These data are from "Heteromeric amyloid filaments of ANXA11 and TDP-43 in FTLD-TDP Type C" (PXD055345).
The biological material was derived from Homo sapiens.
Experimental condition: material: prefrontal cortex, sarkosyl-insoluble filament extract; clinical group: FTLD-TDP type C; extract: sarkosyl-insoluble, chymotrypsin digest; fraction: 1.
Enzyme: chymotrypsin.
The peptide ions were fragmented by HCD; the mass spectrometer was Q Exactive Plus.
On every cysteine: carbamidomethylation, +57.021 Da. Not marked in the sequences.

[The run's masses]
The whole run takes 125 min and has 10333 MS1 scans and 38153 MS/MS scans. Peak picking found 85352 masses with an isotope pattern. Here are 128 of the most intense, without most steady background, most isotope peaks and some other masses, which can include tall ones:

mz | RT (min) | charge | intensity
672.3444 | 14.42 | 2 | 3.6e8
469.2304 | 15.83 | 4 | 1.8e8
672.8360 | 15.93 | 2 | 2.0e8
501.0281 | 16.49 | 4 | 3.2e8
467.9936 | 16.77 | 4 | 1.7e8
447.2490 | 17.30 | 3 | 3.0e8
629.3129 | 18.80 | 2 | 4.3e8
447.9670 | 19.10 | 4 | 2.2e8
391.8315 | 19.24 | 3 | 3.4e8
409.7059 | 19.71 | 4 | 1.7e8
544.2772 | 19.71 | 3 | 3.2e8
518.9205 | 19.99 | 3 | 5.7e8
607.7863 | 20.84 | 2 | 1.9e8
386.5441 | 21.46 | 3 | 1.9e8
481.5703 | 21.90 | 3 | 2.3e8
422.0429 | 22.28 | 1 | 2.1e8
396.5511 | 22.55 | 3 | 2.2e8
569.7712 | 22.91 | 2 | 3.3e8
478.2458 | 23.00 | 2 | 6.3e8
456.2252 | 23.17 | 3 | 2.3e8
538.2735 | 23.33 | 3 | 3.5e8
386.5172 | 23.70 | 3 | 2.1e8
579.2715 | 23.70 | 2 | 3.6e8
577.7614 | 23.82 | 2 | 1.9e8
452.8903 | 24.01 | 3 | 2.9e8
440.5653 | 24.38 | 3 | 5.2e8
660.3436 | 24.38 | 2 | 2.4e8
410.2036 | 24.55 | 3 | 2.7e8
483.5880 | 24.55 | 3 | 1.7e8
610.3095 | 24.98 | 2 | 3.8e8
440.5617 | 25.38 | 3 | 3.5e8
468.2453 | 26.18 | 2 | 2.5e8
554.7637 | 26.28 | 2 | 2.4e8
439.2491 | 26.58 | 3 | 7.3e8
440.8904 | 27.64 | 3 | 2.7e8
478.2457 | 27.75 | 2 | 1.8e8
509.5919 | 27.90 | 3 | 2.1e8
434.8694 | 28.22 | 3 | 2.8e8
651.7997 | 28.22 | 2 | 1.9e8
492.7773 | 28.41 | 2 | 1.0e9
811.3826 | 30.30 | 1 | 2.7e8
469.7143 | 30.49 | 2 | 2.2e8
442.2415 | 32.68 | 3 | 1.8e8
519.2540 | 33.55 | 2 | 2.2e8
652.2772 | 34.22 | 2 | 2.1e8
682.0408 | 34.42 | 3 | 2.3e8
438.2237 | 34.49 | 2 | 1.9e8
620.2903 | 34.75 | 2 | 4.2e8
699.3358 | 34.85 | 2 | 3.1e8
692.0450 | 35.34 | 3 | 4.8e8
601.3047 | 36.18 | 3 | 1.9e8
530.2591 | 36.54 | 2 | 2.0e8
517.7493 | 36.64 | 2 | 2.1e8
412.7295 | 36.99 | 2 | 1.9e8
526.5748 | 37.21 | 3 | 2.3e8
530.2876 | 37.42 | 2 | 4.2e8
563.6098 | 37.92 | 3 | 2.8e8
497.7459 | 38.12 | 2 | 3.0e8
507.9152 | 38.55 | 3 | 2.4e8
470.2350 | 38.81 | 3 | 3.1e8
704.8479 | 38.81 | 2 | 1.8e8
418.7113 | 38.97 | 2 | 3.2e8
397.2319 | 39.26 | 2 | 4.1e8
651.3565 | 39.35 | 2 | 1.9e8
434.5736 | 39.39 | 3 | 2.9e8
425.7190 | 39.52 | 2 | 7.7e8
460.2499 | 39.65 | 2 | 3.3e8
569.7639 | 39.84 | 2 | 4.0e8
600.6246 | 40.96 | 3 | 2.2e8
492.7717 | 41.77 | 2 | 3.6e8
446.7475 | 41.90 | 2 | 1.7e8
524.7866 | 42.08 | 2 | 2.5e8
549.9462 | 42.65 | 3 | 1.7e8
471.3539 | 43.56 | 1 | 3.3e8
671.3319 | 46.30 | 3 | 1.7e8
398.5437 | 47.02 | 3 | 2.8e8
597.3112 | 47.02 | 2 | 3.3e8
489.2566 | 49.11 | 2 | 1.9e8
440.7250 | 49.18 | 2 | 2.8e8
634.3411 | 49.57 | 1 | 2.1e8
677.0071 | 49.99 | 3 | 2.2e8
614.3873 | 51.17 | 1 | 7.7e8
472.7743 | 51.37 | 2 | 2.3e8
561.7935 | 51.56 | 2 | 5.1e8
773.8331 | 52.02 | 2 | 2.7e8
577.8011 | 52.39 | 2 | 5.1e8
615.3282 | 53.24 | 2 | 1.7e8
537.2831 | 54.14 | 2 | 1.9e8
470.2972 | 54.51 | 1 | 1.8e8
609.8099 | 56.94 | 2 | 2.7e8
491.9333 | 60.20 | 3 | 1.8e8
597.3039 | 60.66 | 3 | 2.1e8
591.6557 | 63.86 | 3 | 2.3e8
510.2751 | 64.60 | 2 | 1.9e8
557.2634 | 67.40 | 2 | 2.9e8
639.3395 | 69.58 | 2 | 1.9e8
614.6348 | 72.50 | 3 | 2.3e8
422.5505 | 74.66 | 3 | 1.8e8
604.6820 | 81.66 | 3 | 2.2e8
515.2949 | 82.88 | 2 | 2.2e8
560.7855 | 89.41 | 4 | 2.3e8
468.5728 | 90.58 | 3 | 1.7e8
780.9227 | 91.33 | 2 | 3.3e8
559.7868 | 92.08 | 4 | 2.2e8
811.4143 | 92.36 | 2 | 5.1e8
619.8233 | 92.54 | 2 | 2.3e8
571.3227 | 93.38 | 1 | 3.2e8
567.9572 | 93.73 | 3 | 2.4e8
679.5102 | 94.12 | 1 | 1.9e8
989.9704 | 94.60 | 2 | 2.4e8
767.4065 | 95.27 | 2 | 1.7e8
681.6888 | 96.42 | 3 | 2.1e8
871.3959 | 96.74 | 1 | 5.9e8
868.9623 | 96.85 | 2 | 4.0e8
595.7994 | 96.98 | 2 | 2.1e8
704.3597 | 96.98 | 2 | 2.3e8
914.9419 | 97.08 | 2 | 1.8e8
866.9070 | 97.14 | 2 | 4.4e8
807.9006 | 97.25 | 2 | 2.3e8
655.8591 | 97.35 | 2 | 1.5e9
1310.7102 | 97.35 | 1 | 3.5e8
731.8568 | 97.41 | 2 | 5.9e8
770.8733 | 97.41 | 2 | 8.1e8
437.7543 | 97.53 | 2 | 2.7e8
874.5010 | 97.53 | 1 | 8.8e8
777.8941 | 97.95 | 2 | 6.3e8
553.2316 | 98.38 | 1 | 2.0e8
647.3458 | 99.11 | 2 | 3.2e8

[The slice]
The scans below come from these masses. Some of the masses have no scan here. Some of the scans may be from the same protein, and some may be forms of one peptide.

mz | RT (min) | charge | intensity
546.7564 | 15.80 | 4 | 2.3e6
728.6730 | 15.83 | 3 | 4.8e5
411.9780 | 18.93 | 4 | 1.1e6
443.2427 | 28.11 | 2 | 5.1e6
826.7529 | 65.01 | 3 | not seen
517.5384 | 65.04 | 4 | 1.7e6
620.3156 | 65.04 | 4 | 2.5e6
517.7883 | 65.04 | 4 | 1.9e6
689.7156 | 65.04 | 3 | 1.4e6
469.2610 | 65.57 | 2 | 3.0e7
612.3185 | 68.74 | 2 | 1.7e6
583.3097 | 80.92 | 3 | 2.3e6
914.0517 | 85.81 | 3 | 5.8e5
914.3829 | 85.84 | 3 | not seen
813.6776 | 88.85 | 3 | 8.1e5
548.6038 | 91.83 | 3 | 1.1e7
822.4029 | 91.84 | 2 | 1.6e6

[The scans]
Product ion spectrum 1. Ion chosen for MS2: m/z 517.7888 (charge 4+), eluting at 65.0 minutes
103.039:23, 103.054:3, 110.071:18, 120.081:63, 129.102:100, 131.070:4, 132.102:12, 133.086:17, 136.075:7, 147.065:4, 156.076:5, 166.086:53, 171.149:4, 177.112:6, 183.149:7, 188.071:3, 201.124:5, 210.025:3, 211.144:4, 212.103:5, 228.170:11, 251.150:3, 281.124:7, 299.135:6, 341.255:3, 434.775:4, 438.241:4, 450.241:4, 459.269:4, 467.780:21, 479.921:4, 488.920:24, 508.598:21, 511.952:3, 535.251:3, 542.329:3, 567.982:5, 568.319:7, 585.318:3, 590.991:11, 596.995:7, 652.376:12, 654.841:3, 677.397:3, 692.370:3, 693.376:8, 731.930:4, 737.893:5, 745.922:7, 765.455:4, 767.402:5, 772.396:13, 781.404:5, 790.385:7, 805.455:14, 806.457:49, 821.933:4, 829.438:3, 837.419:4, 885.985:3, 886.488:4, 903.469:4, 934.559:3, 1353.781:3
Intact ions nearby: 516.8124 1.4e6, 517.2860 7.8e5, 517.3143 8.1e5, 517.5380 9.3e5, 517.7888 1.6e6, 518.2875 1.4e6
Peptide: KVIVTRESGLQAAHPNSIF isolated at M+1
Estimated probability: 90%
Protein: Tubulin--tyrosine ligase-like protein 12 (TTLL12, Q14166)
Peak annotations:
* 110.071 = imm H
* 120.081 = imm F
* 166.086 = y1
* 211.144 = b2-NH3
* 228.170 = b2
* 281.124 = PNS-H2O internal
* 299.135 = PNS internal
* 341.255 = b3
* 542.329 = b10++
* 567.982 = b16+++
* 568.319 = b16+++ isotope
* 596.995 = b17+++
* 677.397 = b13++
* 745.922 = b14++
* 885.985 = b17-H2O++
* 886.488 = b17-H2O++ isotope
* 1353.781 = b13

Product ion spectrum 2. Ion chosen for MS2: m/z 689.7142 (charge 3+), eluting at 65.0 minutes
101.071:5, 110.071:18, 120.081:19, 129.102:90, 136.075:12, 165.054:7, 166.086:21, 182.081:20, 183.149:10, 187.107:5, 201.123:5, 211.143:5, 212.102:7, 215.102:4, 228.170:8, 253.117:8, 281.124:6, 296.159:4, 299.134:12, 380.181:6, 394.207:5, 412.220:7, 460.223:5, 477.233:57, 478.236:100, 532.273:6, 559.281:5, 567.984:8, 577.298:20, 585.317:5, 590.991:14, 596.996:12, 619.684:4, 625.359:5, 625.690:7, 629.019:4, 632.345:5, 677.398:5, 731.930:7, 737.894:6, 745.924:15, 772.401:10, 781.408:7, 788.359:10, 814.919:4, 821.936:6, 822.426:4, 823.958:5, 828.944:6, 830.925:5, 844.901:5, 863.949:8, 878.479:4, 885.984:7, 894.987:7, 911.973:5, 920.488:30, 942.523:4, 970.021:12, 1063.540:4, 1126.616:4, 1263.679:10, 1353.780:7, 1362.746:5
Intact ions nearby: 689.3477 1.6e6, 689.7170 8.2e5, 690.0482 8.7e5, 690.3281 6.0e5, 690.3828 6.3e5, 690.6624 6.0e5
Peptide: KVIVTRESGLQAAHPNSIF
Estimated probability: 90%
Protein: Tubulin--tyrosine ligase-like protein 12 (TTLL12, Q14166)
Peak annotations:
* 101.071 = imm Q
* 110.071 = imm H
* 120.081 = imm F
* 166.086 = y1
* 211.143 = b2-NH3
* 228.170 = b2
* 281.124 = PNS-H2O internal
* 299.134 = PNS internal
* 412.220 = PNSI internal
* 559.281 = y5-H2O
* 577.298 = y5
* 677.398 = b13++
* 745.924 = b14++
* 863.949 = y16++
* 885.984 = b17-H2O++
* 894.987 = b17++
* 911.973 = y17-NH3++
* 920.488 = y17++
* 942.523 = b18-H2O++
* 970.021 = y18++
* 1353.780 = b13

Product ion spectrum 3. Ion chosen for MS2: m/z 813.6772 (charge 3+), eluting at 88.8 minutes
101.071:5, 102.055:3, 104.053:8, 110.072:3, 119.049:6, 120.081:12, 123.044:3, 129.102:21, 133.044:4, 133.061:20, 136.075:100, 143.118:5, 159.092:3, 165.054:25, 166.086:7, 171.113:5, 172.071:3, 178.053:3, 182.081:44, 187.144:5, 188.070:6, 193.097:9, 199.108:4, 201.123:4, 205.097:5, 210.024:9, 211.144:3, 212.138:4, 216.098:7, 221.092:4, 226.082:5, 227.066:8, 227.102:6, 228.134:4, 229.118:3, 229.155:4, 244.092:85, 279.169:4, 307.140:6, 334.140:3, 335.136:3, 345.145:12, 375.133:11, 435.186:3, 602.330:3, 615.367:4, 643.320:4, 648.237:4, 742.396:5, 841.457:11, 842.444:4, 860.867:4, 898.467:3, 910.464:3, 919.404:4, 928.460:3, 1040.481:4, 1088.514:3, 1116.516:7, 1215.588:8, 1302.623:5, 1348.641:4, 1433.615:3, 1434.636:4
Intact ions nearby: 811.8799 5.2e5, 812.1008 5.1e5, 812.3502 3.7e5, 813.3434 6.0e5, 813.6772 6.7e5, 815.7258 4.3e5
Peptide: DQMPEPRYVVSMGSCANGGGYY isolated at M+1
Estimated probability: 85%
Protein: NADH dehydrogenase [ubiquinone] iron-sulfur protein 7, mitochondrial (NDUFS7, O75251)
Peak annotations:
* 101.071 = imm Q
* 102.055 = imm E
* 104.053 = imm M
* 133.044 = imm C(cam)
* 136.075 = imm Y
* 172.071 = NG internal
* 182.081 = y1
* 193.097 = GY-CO internal
* 199.108 = PE-CO internal
* 216.098 = a2
* 221.092 = GY internal
* 226.082 = b2-H2O
* 227.066 = b2-NH3
* 227.102 = PE internal
* 244.092 = b2
* 335.136 = GGGY internal
* 345.145 = y2
* 375.133 = b3
* 643.320 = PEPRY internal
* 860.867 = b15-NH3++
* 919.404 = y17++
* 1088.514 = a9
* 1116.516 = b9
* 1215.588 = b10
* 1302.623 = b11

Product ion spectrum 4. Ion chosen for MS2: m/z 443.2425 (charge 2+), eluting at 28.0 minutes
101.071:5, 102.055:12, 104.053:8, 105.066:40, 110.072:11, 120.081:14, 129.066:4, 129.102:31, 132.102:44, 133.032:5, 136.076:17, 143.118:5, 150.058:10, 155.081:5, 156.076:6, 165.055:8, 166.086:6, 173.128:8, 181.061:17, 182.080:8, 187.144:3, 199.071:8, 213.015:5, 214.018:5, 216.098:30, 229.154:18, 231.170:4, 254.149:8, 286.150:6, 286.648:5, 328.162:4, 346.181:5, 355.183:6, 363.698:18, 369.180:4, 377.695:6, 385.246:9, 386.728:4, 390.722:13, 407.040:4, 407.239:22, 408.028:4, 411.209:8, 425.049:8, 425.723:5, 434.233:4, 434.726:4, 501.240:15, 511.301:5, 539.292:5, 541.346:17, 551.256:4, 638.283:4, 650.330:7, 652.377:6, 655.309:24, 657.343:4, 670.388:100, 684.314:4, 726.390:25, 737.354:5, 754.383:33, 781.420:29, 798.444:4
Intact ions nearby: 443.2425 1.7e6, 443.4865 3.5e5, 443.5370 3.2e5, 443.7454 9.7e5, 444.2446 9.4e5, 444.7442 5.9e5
Peptide: SQERPGVL
Estimated probability: 99%
Protein: Tubulin--tyrosine ligase-like protein 12 (TTLL12, Q14166)
Peak annotations:
* 101.071 = imm Q
* 102.055 = imm E
* 132.102 = y1
* 155.081 = PG internal
* 199.071 = b2-NH3
* 216.098 = b2
* 231.170 = y2
* 254.149 = PGV internal
* 286.150 = ER internal
* 328.162 = b6++
* 369.180 = b7-NH3++
* 377.695 = b7++
* 385.246 = y4
* 390.722 = y7-H2O++
* 434.233 = p-H2O++
* 434.726 = p-NH3++
* 501.240 = b4
* 541.346 = y5
* 638.283 = b6-NH3
* 652.377 = y6-H2O
* 655.309 = b6
* 670.388 = y6
* 726.390 = a7
* 737.354 = b7-NH3
* 754.383 = b7
* 781.420 = y7-NH3
* 798.444 = y7

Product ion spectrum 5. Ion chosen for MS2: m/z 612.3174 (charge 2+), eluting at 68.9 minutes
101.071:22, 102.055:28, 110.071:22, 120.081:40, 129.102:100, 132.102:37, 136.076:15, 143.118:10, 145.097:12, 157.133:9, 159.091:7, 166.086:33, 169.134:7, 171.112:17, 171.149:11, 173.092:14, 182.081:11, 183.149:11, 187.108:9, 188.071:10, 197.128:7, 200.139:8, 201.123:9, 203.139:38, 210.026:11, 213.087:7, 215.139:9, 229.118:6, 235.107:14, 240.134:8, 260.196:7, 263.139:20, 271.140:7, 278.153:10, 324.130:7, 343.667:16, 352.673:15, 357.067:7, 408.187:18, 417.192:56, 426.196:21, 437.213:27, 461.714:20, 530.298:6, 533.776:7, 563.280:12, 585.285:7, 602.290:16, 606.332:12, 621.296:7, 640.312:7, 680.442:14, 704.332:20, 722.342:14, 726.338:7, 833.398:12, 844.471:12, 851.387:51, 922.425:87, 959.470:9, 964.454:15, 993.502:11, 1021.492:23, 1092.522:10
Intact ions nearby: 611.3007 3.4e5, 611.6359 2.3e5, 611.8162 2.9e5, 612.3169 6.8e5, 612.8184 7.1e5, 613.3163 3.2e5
Peptide: HGELPSTEAVAL
Estimated probability: 99%
Protein: Tubulin--tyrosine ligase-like protein 12 (TTLL12, Q14166)
Peak annotations:
* 102.055 = imm E
* 110.071 = imm H
* 132.102 = y1
* 143.118 = AV-CO internal
* 171.112 = AV internal
* 203.139 = y2
* 324.130 = b3
* 352.673 = b7-H2O++
* 417.192 = b8-H2O++
* 426.196 = b8++
* 437.213 = b4
* 461.714 = b9++
* 585.285 = PSTEAV internal
* 621.296 = b6
* 704.332 = b7-H2O
* 722.342 = b7
* 851.387 = b8
* 922.425 = b9
* 993.502 = a10
* 1021.492 = b10
* 1092.522 = b11

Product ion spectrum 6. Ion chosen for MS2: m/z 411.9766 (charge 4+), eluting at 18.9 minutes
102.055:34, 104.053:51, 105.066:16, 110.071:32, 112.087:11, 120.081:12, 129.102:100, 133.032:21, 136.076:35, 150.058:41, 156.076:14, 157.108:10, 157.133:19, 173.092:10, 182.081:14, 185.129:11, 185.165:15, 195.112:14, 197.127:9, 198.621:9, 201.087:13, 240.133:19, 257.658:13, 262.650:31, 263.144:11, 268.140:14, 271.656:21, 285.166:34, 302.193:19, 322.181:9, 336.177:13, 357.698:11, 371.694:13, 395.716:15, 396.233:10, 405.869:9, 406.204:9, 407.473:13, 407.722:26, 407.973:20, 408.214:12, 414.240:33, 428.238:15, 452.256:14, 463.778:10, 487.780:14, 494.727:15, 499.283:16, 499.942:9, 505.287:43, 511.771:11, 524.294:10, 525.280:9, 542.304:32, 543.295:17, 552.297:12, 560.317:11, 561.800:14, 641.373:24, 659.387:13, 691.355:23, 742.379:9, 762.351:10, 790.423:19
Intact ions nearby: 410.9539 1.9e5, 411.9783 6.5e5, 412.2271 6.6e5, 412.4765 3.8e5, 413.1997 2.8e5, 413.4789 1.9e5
Peptide: RQKEEALVQREKM
Estimated probability: 99%
Protein: Hsp90 co-chaperone Cdc37-like 1 (CDC37L1, Q7L3B6)
Peak annotations:
* 102.055 = imm E
* 104.053 = imm M
* 112.087 = imm R-NH3
* 150.058 = y1
* 157.133 = AL-CO internal
* 173.092 = EA-CO internal
* 185.129 = AL internal
* 198.621 = b3-NH3++
* 201.087 = EA internal
* 262.650 = b4-H2O++
* 263.144 = b4-NH3++
* 268.140 = b2-NH3
* 271.656 = b4++
* 285.166 = b2
* 336.177 = b5++
* 371.694 = b6++
* 395.716 = y6++
* 396.233 = b3-NH3
* 407.473 = p-H2O++++
* 407.722 = p-NH3++++
* 407.973 = p-NH3++++ isotope
* 428.238 = b7++
* 452.256 = y7++
* 487.780 = y8++
* 499.283 = b12+++
* 524.294 = b4-H2O
* 525.280 = b4-NH3
* 542.304 = b4
* 543.295 = y9-H2O++
* 552.297 = y9++
* 691.355 = y5
* 742.379 = b6
* 790.423 = y6

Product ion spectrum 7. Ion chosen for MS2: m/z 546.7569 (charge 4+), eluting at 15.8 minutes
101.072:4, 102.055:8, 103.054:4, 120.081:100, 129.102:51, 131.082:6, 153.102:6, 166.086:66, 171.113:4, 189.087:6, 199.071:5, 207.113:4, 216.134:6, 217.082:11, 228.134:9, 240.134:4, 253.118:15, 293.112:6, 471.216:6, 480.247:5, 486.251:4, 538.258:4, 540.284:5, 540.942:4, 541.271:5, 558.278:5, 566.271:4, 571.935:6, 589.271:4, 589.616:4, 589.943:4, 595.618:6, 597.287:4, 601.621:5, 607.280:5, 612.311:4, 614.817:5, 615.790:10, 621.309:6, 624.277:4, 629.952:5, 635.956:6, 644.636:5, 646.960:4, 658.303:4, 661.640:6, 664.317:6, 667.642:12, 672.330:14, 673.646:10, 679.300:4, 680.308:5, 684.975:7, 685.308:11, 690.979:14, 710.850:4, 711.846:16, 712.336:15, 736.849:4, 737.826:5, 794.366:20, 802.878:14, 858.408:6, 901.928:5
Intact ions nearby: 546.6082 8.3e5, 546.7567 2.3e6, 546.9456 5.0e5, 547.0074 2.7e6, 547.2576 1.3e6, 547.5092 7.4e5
Peptide: INQDKRKDTEDEDKSESF
Estimated probability: 99%
Protein: Hsp90 co-chaperone Cdc37-like 1 (CDC37L1, Q7L3B6)
Peak annotations:
* 101.072 = imm Q
* 102.055 = imm E
* 120.081 = imm F
* 166.086 = y1
* 189.087 = DT-CO internal
* 199.071 = DT-H2O internal
* 216.134 = KS internal
* 217.082 = DT internal
* 228.134 = b2
* 253.118 = y2
* 471.216 = b4
* 571.935 = y14+++
* 597.287 = y5
* 601.621 = b15+++
* 614.817 = b10++
* 644.636 = b16+++
* 672.330 = b11++
* 673.646 = b17+++
* 690.979 = y17+++
* 736.849 = b12++
* 794.366 = b13++
* 858.408 = b14++
* 901.928 = b15++

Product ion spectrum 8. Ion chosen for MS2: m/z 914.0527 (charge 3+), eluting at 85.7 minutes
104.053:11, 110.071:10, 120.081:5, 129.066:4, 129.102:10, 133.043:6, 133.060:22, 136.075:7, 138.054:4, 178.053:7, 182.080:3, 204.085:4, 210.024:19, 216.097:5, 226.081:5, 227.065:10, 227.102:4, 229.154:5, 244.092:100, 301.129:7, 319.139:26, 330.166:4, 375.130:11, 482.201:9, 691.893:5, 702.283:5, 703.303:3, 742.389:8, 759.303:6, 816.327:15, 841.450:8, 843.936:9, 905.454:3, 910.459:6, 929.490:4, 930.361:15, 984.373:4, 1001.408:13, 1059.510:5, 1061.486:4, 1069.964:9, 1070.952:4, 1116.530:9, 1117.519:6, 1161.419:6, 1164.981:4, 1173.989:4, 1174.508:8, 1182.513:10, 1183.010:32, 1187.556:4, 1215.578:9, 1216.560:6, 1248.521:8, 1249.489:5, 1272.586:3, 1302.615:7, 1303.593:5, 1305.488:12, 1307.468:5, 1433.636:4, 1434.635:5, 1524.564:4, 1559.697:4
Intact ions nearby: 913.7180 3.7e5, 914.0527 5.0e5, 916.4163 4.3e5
Peptide: DQMPEPRYVVSMGSCANGGGYYHY isolated at M+2
Estimated probability: 99%
Protein: NADH dehydrogenase [ubiquinone] iron-sulfur protein 7, mitochondrial (NDUFS7, O75251)
Peak annotations:
* 104.053 = imm M
* 110.071 = imm H
* 133.043 = imm C(cam)
* 136.075 = imm Y
* 182.080 = y1
* 216.097 = a2
* 226.081 = b2-H2O
* 227.065 = b2-NH3
* 227.102 = PE internal
* 244.092 = b2
* 301.129 = y2-H2O
* 319.139 = y2
* 375.130 = b3
* 482.201 = y3
* 702.283 = y5
* 742.389 = PEPRYV internal
* 759.303 = y6
* 816.327 = y7
* 930.361 = y8
* 984.373 = y9-NH3
* 1001.408 = y9
* 1161.419 = y10
* 1173.989 = y21-NH3++
* 1182.513 = y21++
* 1183.010 = y21++ isotope
* 1215.578 = b10
* 1302.615 = b11
* 1305.488 = y12
* 1433.636 = b12
* 1434.635 = b12 isotope
* 1559.697 = b14-H2O

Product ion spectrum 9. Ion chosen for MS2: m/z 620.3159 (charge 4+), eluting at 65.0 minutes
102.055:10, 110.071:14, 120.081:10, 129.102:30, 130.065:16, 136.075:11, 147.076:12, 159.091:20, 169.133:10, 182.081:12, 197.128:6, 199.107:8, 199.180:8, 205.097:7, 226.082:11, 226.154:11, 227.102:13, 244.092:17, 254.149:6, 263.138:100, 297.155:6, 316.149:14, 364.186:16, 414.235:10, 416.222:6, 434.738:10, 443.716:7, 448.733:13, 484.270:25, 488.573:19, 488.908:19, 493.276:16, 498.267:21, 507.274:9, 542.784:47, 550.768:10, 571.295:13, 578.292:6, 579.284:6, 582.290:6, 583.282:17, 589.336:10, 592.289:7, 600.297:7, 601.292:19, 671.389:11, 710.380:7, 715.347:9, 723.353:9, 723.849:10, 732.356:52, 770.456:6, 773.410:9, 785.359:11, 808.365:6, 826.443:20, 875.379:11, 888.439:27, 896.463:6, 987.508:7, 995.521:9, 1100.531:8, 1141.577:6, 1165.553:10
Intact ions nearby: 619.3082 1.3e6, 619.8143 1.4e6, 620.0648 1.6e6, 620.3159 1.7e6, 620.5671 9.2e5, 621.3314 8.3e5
Peptide: ENVKEKWVPEITHHCPKTPF isolated at M+2
Estimated probability: 90%
Protein: Cell division control protein 42 homolog (CDC42, P60953)
Peak annotations:
* 102.055 = a1
* 110.071 = imm H
* 120.081 = imm F
* 159.091 = imm W
* 169.133 = VP-CO internal
* 197.128 = VP internal
* 199.107 = TP internal
* 226.082 = b2-H2O
* 226.154 = PK internal
* 227.102 = PE internal
* 244.092 = b2
* 263.138 = y2
* 364.186 = y3
* 443.716 = y7++
* 448.733 = b7-H2O++
* 488.573 = y12+++
* 488.908 = y12+++ isotope
* 498.267 = b8-H2O++
* 507.274 = b8++
* 578.292 = PEITH internal
* 582.290 = b5-H2O
* 589.336 = y5
* 600.297 = b5
* 710.380 = b6-H2O
* 715.347 = PEITHH internal
* 723.353 = y12-H2O++
* 723.849 = y12-NH3++
* 732.356 = y12++
* 896.463 = b7-H2O
* 995.521 = b8-H2O

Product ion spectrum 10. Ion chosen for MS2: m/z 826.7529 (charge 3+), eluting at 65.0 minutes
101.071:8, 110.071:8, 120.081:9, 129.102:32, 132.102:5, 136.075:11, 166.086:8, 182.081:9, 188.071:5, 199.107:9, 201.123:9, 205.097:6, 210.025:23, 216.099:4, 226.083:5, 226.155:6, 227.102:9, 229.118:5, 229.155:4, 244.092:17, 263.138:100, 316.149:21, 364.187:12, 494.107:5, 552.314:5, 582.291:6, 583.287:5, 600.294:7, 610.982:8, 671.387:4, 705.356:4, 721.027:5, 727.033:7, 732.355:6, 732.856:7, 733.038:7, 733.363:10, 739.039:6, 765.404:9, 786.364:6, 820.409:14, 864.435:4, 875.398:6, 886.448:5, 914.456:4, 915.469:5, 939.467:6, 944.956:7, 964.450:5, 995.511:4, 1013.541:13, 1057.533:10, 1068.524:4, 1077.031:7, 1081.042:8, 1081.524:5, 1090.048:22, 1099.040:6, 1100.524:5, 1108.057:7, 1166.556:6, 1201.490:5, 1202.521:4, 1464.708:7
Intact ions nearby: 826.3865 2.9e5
Peptide: ENVKEKWVPEITHHCPKTPF isolated at M+2
Estimated probability: 90%
Protein: Cell division control protein 42 homolog (CDC42, P60953)
Peak annotations:
* 110.071 = imm H
* 120.081 = imm F
* 166.086 = y1
* 216.099 = a2
* 226.083 = b2-H2O
* 244.092 = b2
* 263.138 = y2
* 364.187 = y3
* 582.291 = b5-H2O
* 600.294 = b5
* 732.355 = y12++
* 732.856 = y12++ isotope
* 733.363 = y12++ 2nd isotope
* 820.409 = p-NH3+++
* 864.435 = b14++
* 914.456 = b7
* 1013.541 = b8
* 1099.040 = b18-NH3++
* 1108.057 = y18-H2O++

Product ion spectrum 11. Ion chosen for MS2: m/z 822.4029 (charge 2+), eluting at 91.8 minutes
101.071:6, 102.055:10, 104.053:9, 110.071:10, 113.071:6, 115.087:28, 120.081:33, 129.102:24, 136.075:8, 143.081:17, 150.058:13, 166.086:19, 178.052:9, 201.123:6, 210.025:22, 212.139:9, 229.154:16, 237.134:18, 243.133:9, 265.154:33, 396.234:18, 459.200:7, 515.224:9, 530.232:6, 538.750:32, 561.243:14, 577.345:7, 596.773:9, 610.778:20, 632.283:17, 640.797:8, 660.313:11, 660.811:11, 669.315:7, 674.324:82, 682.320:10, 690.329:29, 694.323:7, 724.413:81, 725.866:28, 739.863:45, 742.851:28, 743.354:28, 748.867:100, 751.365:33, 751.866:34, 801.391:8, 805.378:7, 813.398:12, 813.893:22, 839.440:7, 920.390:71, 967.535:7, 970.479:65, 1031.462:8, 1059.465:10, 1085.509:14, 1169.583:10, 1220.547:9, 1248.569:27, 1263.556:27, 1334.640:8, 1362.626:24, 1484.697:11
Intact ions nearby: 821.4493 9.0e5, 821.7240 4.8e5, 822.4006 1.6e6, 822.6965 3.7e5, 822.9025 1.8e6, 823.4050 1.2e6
Peptide: AAPRYDMDRFGVVF
Estimated probability: 99%
Protein: NADH dehydrogenase [ubiquinone] iron-sulfur protein 7, mitochondrial (NDUFS7, O75251)
Peak annotations:
* 104.053 = imm M
* 115.087 = a2
* 120.081 = imm F
* 136.075 = imm Y
* 143.081 = b2
* 166.086 = y1
* 212.139 = a3
* 265.154 = y2
* 396.234 = b4
* 530.232 = b9-NH3++
* 538.750 = b9++
* 632.283 = b11-NH3++
* 640.797 = b11++
* 674.324 = b6
* 690.329 = b12++
* 694.323 = y11-NH3++
* 724.413 = y6
* 739.863 = b13++
* 742.851 = y12-NH3++
* 743.354 = y12-NH3++ isotope
* 751.365 = y12++
* 751.866 = y12++ isotope
* 813.398 = p-H2O++
* 813.893 = p-NH3++
* 839.440 = y7
* 920.390 = b8
* 970.479 = y8
* 1059.465 = b9-NH3
* 1085.509 = y9
* 1248.569 = y10
* 1263.556 = b11-NH3
* 1362.626 = b12-NH3
* 1484.697 = y12-NH3

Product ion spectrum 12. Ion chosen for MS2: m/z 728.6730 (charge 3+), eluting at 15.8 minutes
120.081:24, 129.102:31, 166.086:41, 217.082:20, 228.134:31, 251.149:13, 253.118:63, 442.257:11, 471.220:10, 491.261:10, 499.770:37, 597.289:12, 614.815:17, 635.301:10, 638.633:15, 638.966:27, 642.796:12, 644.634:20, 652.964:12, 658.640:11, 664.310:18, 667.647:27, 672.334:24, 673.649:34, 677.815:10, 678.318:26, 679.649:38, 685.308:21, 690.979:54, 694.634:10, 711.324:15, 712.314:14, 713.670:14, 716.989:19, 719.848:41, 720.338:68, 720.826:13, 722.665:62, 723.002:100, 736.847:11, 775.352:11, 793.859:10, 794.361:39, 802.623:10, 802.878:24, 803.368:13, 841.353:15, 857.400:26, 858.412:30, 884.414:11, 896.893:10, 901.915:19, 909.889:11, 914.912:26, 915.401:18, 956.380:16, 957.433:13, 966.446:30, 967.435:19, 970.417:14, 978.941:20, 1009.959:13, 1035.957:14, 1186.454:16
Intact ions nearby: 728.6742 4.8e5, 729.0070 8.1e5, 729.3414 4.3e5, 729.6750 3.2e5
The same neutral mass as scan 7, at another charge and at about the same time. Shared peaks include scan 7's b12++, b13++, b14++, b15++, y1, y2, y5 and y17+++.
Peptide: INQDKRKDTEDEDKSESF
Estimated probability: 99%
Protein: Hsp90 co-chaperone Cdc37-like 1 (CDC37L1, Q7L3B6)
Peak annotations:
* 120.081 = imm F
* 166.086 = y1
* 217.082 = DT internal
* 228.134 = b2
* 253.118 = y2
* 442.257 = b7++
* 471.220 = b4
* 491.261 = b8-NH3++
* 499.770 = b8++
* 597.289 = y5
* 614.815 = b10++
* 652.964 = y16+++
* 672.334 = b11++
* 690.979 = y17+++
* 712.314 = y6
* 722.665 = p-H2O+++
* 723.002 = p-NH3+++
* 736.847 = b12++
* 794.361 = b13++
* 841.353 = y7
* 857.400 = y14++
* 858.412 = b14++
* 901.915 = b15++
* 914.912 = y15++
* 956.380 = y8
* 957.433 = b16-H2O++
* 966.446 = b16++
* 970.417 = y16-NH3++
* 978.941 = y16++
* 1009.959 = b17++
* 1035.957 = y17++
* 1186.454 = y10

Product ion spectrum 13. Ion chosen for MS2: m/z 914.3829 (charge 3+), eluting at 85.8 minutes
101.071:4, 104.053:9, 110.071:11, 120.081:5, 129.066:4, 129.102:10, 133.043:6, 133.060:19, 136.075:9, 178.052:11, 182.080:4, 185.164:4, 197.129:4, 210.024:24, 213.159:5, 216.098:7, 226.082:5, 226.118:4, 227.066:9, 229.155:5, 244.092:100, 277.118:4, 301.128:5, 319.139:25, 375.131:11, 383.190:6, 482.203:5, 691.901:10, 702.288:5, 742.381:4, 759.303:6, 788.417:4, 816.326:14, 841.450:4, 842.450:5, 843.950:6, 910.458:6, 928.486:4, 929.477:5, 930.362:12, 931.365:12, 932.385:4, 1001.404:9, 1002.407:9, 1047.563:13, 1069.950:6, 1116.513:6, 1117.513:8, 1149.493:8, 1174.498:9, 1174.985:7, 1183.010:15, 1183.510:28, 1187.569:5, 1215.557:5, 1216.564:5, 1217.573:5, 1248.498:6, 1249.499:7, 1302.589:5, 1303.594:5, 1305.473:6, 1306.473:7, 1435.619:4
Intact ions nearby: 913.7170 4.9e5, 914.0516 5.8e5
Peptide: DQMPEPRYVVSMGSCAN(deam)GGGYYHY isolated at M+2
Estimated probability: 90%
Protein: NADH dehydrogenase [ubiquinone] iron-sulfur protein 7, mitochondrial (NDUFS7, O75251)
Peak annotations:
* 101.071 = imm Q
* 104.053 = imm M
* 110.071 = imm H
* 133.043 = imm C(cam)
* 136.075 = imm Y
* 182.080 = y1
* 216.098 = a2
* 226.082 = b2-H2O
* 227.066 = b2-NH3
* 244.092 = b2
* 301.128 = y2-H2O
* 319.139 = y2
* 375.131 = b3
* 482.203 = y3
* 702.288 = y5
* 742.381 = PEPRYV internal
* 759.303 = y6
* 816.326 = y7
* 931.365 = y8
* 1002.407 = y9
* 1069.950 = y19++
* 1116.513 = b9
* 1117.513 = b9 isotope
* 1174.498 = y21-NH3++
* 1183.010 = y21++
* 1183.510 = y21++ isotope
* 1302.589 = b11
* 1303.594 = b11 isotope
* 1306.473 = y12

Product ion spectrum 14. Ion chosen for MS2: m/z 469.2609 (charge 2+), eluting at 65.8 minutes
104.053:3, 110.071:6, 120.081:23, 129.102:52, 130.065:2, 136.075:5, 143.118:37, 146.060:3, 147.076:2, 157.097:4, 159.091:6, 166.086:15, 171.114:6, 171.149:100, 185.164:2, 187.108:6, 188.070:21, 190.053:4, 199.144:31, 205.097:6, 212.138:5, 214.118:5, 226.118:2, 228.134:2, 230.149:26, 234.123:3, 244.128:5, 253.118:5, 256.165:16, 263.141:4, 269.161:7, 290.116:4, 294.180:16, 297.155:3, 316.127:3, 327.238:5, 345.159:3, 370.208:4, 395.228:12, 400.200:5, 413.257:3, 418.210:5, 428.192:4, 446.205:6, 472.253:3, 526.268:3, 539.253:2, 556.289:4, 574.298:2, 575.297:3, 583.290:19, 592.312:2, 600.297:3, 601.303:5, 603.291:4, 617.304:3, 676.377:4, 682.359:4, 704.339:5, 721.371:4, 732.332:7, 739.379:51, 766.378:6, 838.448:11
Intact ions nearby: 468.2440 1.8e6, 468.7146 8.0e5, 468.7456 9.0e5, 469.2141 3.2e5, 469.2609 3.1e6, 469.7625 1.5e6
Peptide: VVGVGMTKF
Estimated probability: 99%
Protein: Sterol carrier protein 2 (SCP2, P22307)
Peak annotations:
* 104.053 = imm M
* 120.081 = imm F
* 129.102 = VG-CO internal
* 157.097 = VG internal
* 166.086 = y1
* 171.149 = a2
* 199.144 = b2
* 212.138 = TK-H2O internal
* 214.118 = GVG internal
* 230.149 = TK internal
* 256.165 = b3
* 290.116 = GMT internal
* 294.180 = y2
* 345.159 = GVGM internal
* 395.228 = y3
* 418.210 = GMTK internal
* 526.268 = y4
* 583.290 = y5
* 682.359 = y6
* 721.371 = y7-H2O
* 739.379 = y7
* 838.448 = y8

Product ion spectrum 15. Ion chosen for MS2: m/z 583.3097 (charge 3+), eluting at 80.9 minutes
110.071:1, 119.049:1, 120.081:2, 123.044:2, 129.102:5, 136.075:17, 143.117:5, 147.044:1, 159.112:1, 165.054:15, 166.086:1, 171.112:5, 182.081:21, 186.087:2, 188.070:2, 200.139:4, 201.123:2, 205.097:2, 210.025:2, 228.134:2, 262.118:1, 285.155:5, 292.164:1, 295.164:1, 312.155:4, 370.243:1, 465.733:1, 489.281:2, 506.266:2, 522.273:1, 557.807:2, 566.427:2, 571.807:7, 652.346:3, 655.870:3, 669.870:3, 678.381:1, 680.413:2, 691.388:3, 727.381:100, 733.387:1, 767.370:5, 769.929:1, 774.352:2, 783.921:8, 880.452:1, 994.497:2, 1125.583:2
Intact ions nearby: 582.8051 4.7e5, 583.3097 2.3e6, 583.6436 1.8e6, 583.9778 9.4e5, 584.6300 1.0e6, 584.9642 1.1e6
Peptide: SVVRGCDRIVPVDIY
Estimated probability: 99%
Protein: NADH dehydrogenase [ubiquinone] iron-sulfur protein 7, mitochondrial (NDUFS7, O75251)
Peak annotations:
* 136.075 = imm Y
* 159.112 = a2
* 182.081 = y1
* 295.164 = y2
* 312.155 = PVD internal
* 465.733 = b8++
* 522.273 = b9++
* 571.807 = b10++
* 669.870 = b12++
* 727.381 = b13++
* 774.352 = b7
* 783.921 = b14++
* 1125.583 = b10-NH3
Likely co-fragmented peptide: VANLDYKVGW, 2+, precursor 582.80. Ions: b2 171.112, y1 205.097, y2 262.118, b3 285.155, y4 489.281, y5 652.346, y6 767.370, y7 880.452, y8 994.497

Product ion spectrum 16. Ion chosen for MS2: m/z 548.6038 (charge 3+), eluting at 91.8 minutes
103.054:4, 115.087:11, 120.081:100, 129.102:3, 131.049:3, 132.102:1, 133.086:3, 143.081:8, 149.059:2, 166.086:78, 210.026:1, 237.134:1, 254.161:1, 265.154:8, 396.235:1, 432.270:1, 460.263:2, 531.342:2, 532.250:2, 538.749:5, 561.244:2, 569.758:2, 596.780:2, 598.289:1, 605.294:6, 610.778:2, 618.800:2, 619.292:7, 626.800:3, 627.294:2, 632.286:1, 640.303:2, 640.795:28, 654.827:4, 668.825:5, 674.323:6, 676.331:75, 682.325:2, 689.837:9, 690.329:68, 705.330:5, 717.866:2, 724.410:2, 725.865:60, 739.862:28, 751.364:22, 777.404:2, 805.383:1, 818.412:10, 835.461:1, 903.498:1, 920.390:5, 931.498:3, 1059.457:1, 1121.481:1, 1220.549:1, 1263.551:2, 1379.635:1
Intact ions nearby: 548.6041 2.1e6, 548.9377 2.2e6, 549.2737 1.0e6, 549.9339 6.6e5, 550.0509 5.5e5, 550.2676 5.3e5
Same neutral mass as scan 11, at another charge and at about the same time. Recurring here: scan 11's b9++, b11++, b12++, b13++, y1, y2, y6 and y12++.
Peptide: AAPRYDMDRFGVVF
Estimated probability: 99%
Protein: NADH dehydrogenase [ubiquinone] iron-sulfur protein 7, mitochondrial (NDUFS7, O75251)
Peak annotations:
* 115.087 = a2
* 120.081 = imm F
* 143.081 = b2
* 166.086 = y1
* 254.161 = PR internal
* 265.154 = y2
* 396.235 = b4
* 460.263 = RFGV internal
* 532.250 = PRYD internal
* 538.749 = b9++
* 632.286 = b11-NH3++
* 640.795 = b11++
* 674.323 = b6
* 690.329 = b12++
* 724.410 = y6
* 739.862 = b13++
* 751.364 = y12++
* 920.390 = b8
* 1059.457 = b9-NH3
* 1263.551 = b11-NH3
* 1379.635 = b12

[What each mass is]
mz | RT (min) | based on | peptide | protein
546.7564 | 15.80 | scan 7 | INQDKRKDTEDEDKSESF | CDC37L1
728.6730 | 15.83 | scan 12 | INQDKRKDTEDEDKSESF | CDC37L1
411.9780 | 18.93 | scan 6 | RQKEEALVQREKM | CDC37L1
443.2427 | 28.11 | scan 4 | SQERPGVL | TTLL12
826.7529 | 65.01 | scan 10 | ENVKEKWVPEITHHCPKTPF isolated at M+2 | CDC42
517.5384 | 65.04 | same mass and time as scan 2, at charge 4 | KVIVTRESGLQAAHPNSIF | TTLL12
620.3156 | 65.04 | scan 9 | ENVKEKWVPEITHHCPKTPF isolated at M+2 | CDC42
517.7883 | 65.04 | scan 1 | KVIVTRESGLQAAHPNSIF isolated at M+1 | TTLL12
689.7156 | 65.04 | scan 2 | KVIVTRESGLQAAHPNSIF | TTLL12
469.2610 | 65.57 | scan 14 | VVGVGMTKF | SCP2
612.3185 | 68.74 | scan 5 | HGELPSTEAVAL | TTLL12
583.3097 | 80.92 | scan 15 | SVVRGCDRIVPVDIY | NDUFS7
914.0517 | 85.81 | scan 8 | DQMPEPRYVVSMGSCANGGGYYHY isolated at M+2 | NDUFS7
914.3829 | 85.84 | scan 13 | DQMPEPRYVVSMGSCAN(deam)GGGYYHY isolated at M+2 | NDUFS7
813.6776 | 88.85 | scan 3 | DQMPEPRYVVSMGSCANGGGYY isolated at M+1 | NDUFS7
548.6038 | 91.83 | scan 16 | AAPRYDMDRFGVVF | NDUFS7
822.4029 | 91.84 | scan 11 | AAPRYDMDRFGVVF | NDUFS7

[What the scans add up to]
- Scans 1, 2, 4 and 5: 3 peptides of Tubulin--tyrosine ligase-like protein 12 (TTLL12, Q14166). These scans cover residues 100-118, 154-165 and 348-355 of its 644 residues.
- Scans 3, 8, 11, 13, 15 and 16: 4 peptides of NADH dehydrogenase [ubiquinone] iron-sulfur protein 7, mitochondrial (NDUFS7, O75251). These scans cover residues 97-110, 139-162 and 165-179 of its 213 residues.
- Scans 6, 7 and 12: 2 peptides of Hsp90 co-chaperone Cdc37-like 1 (CDC37L1, Q7L3B6). These scans cover residues 111-123 and 141-158 of its 337 residues.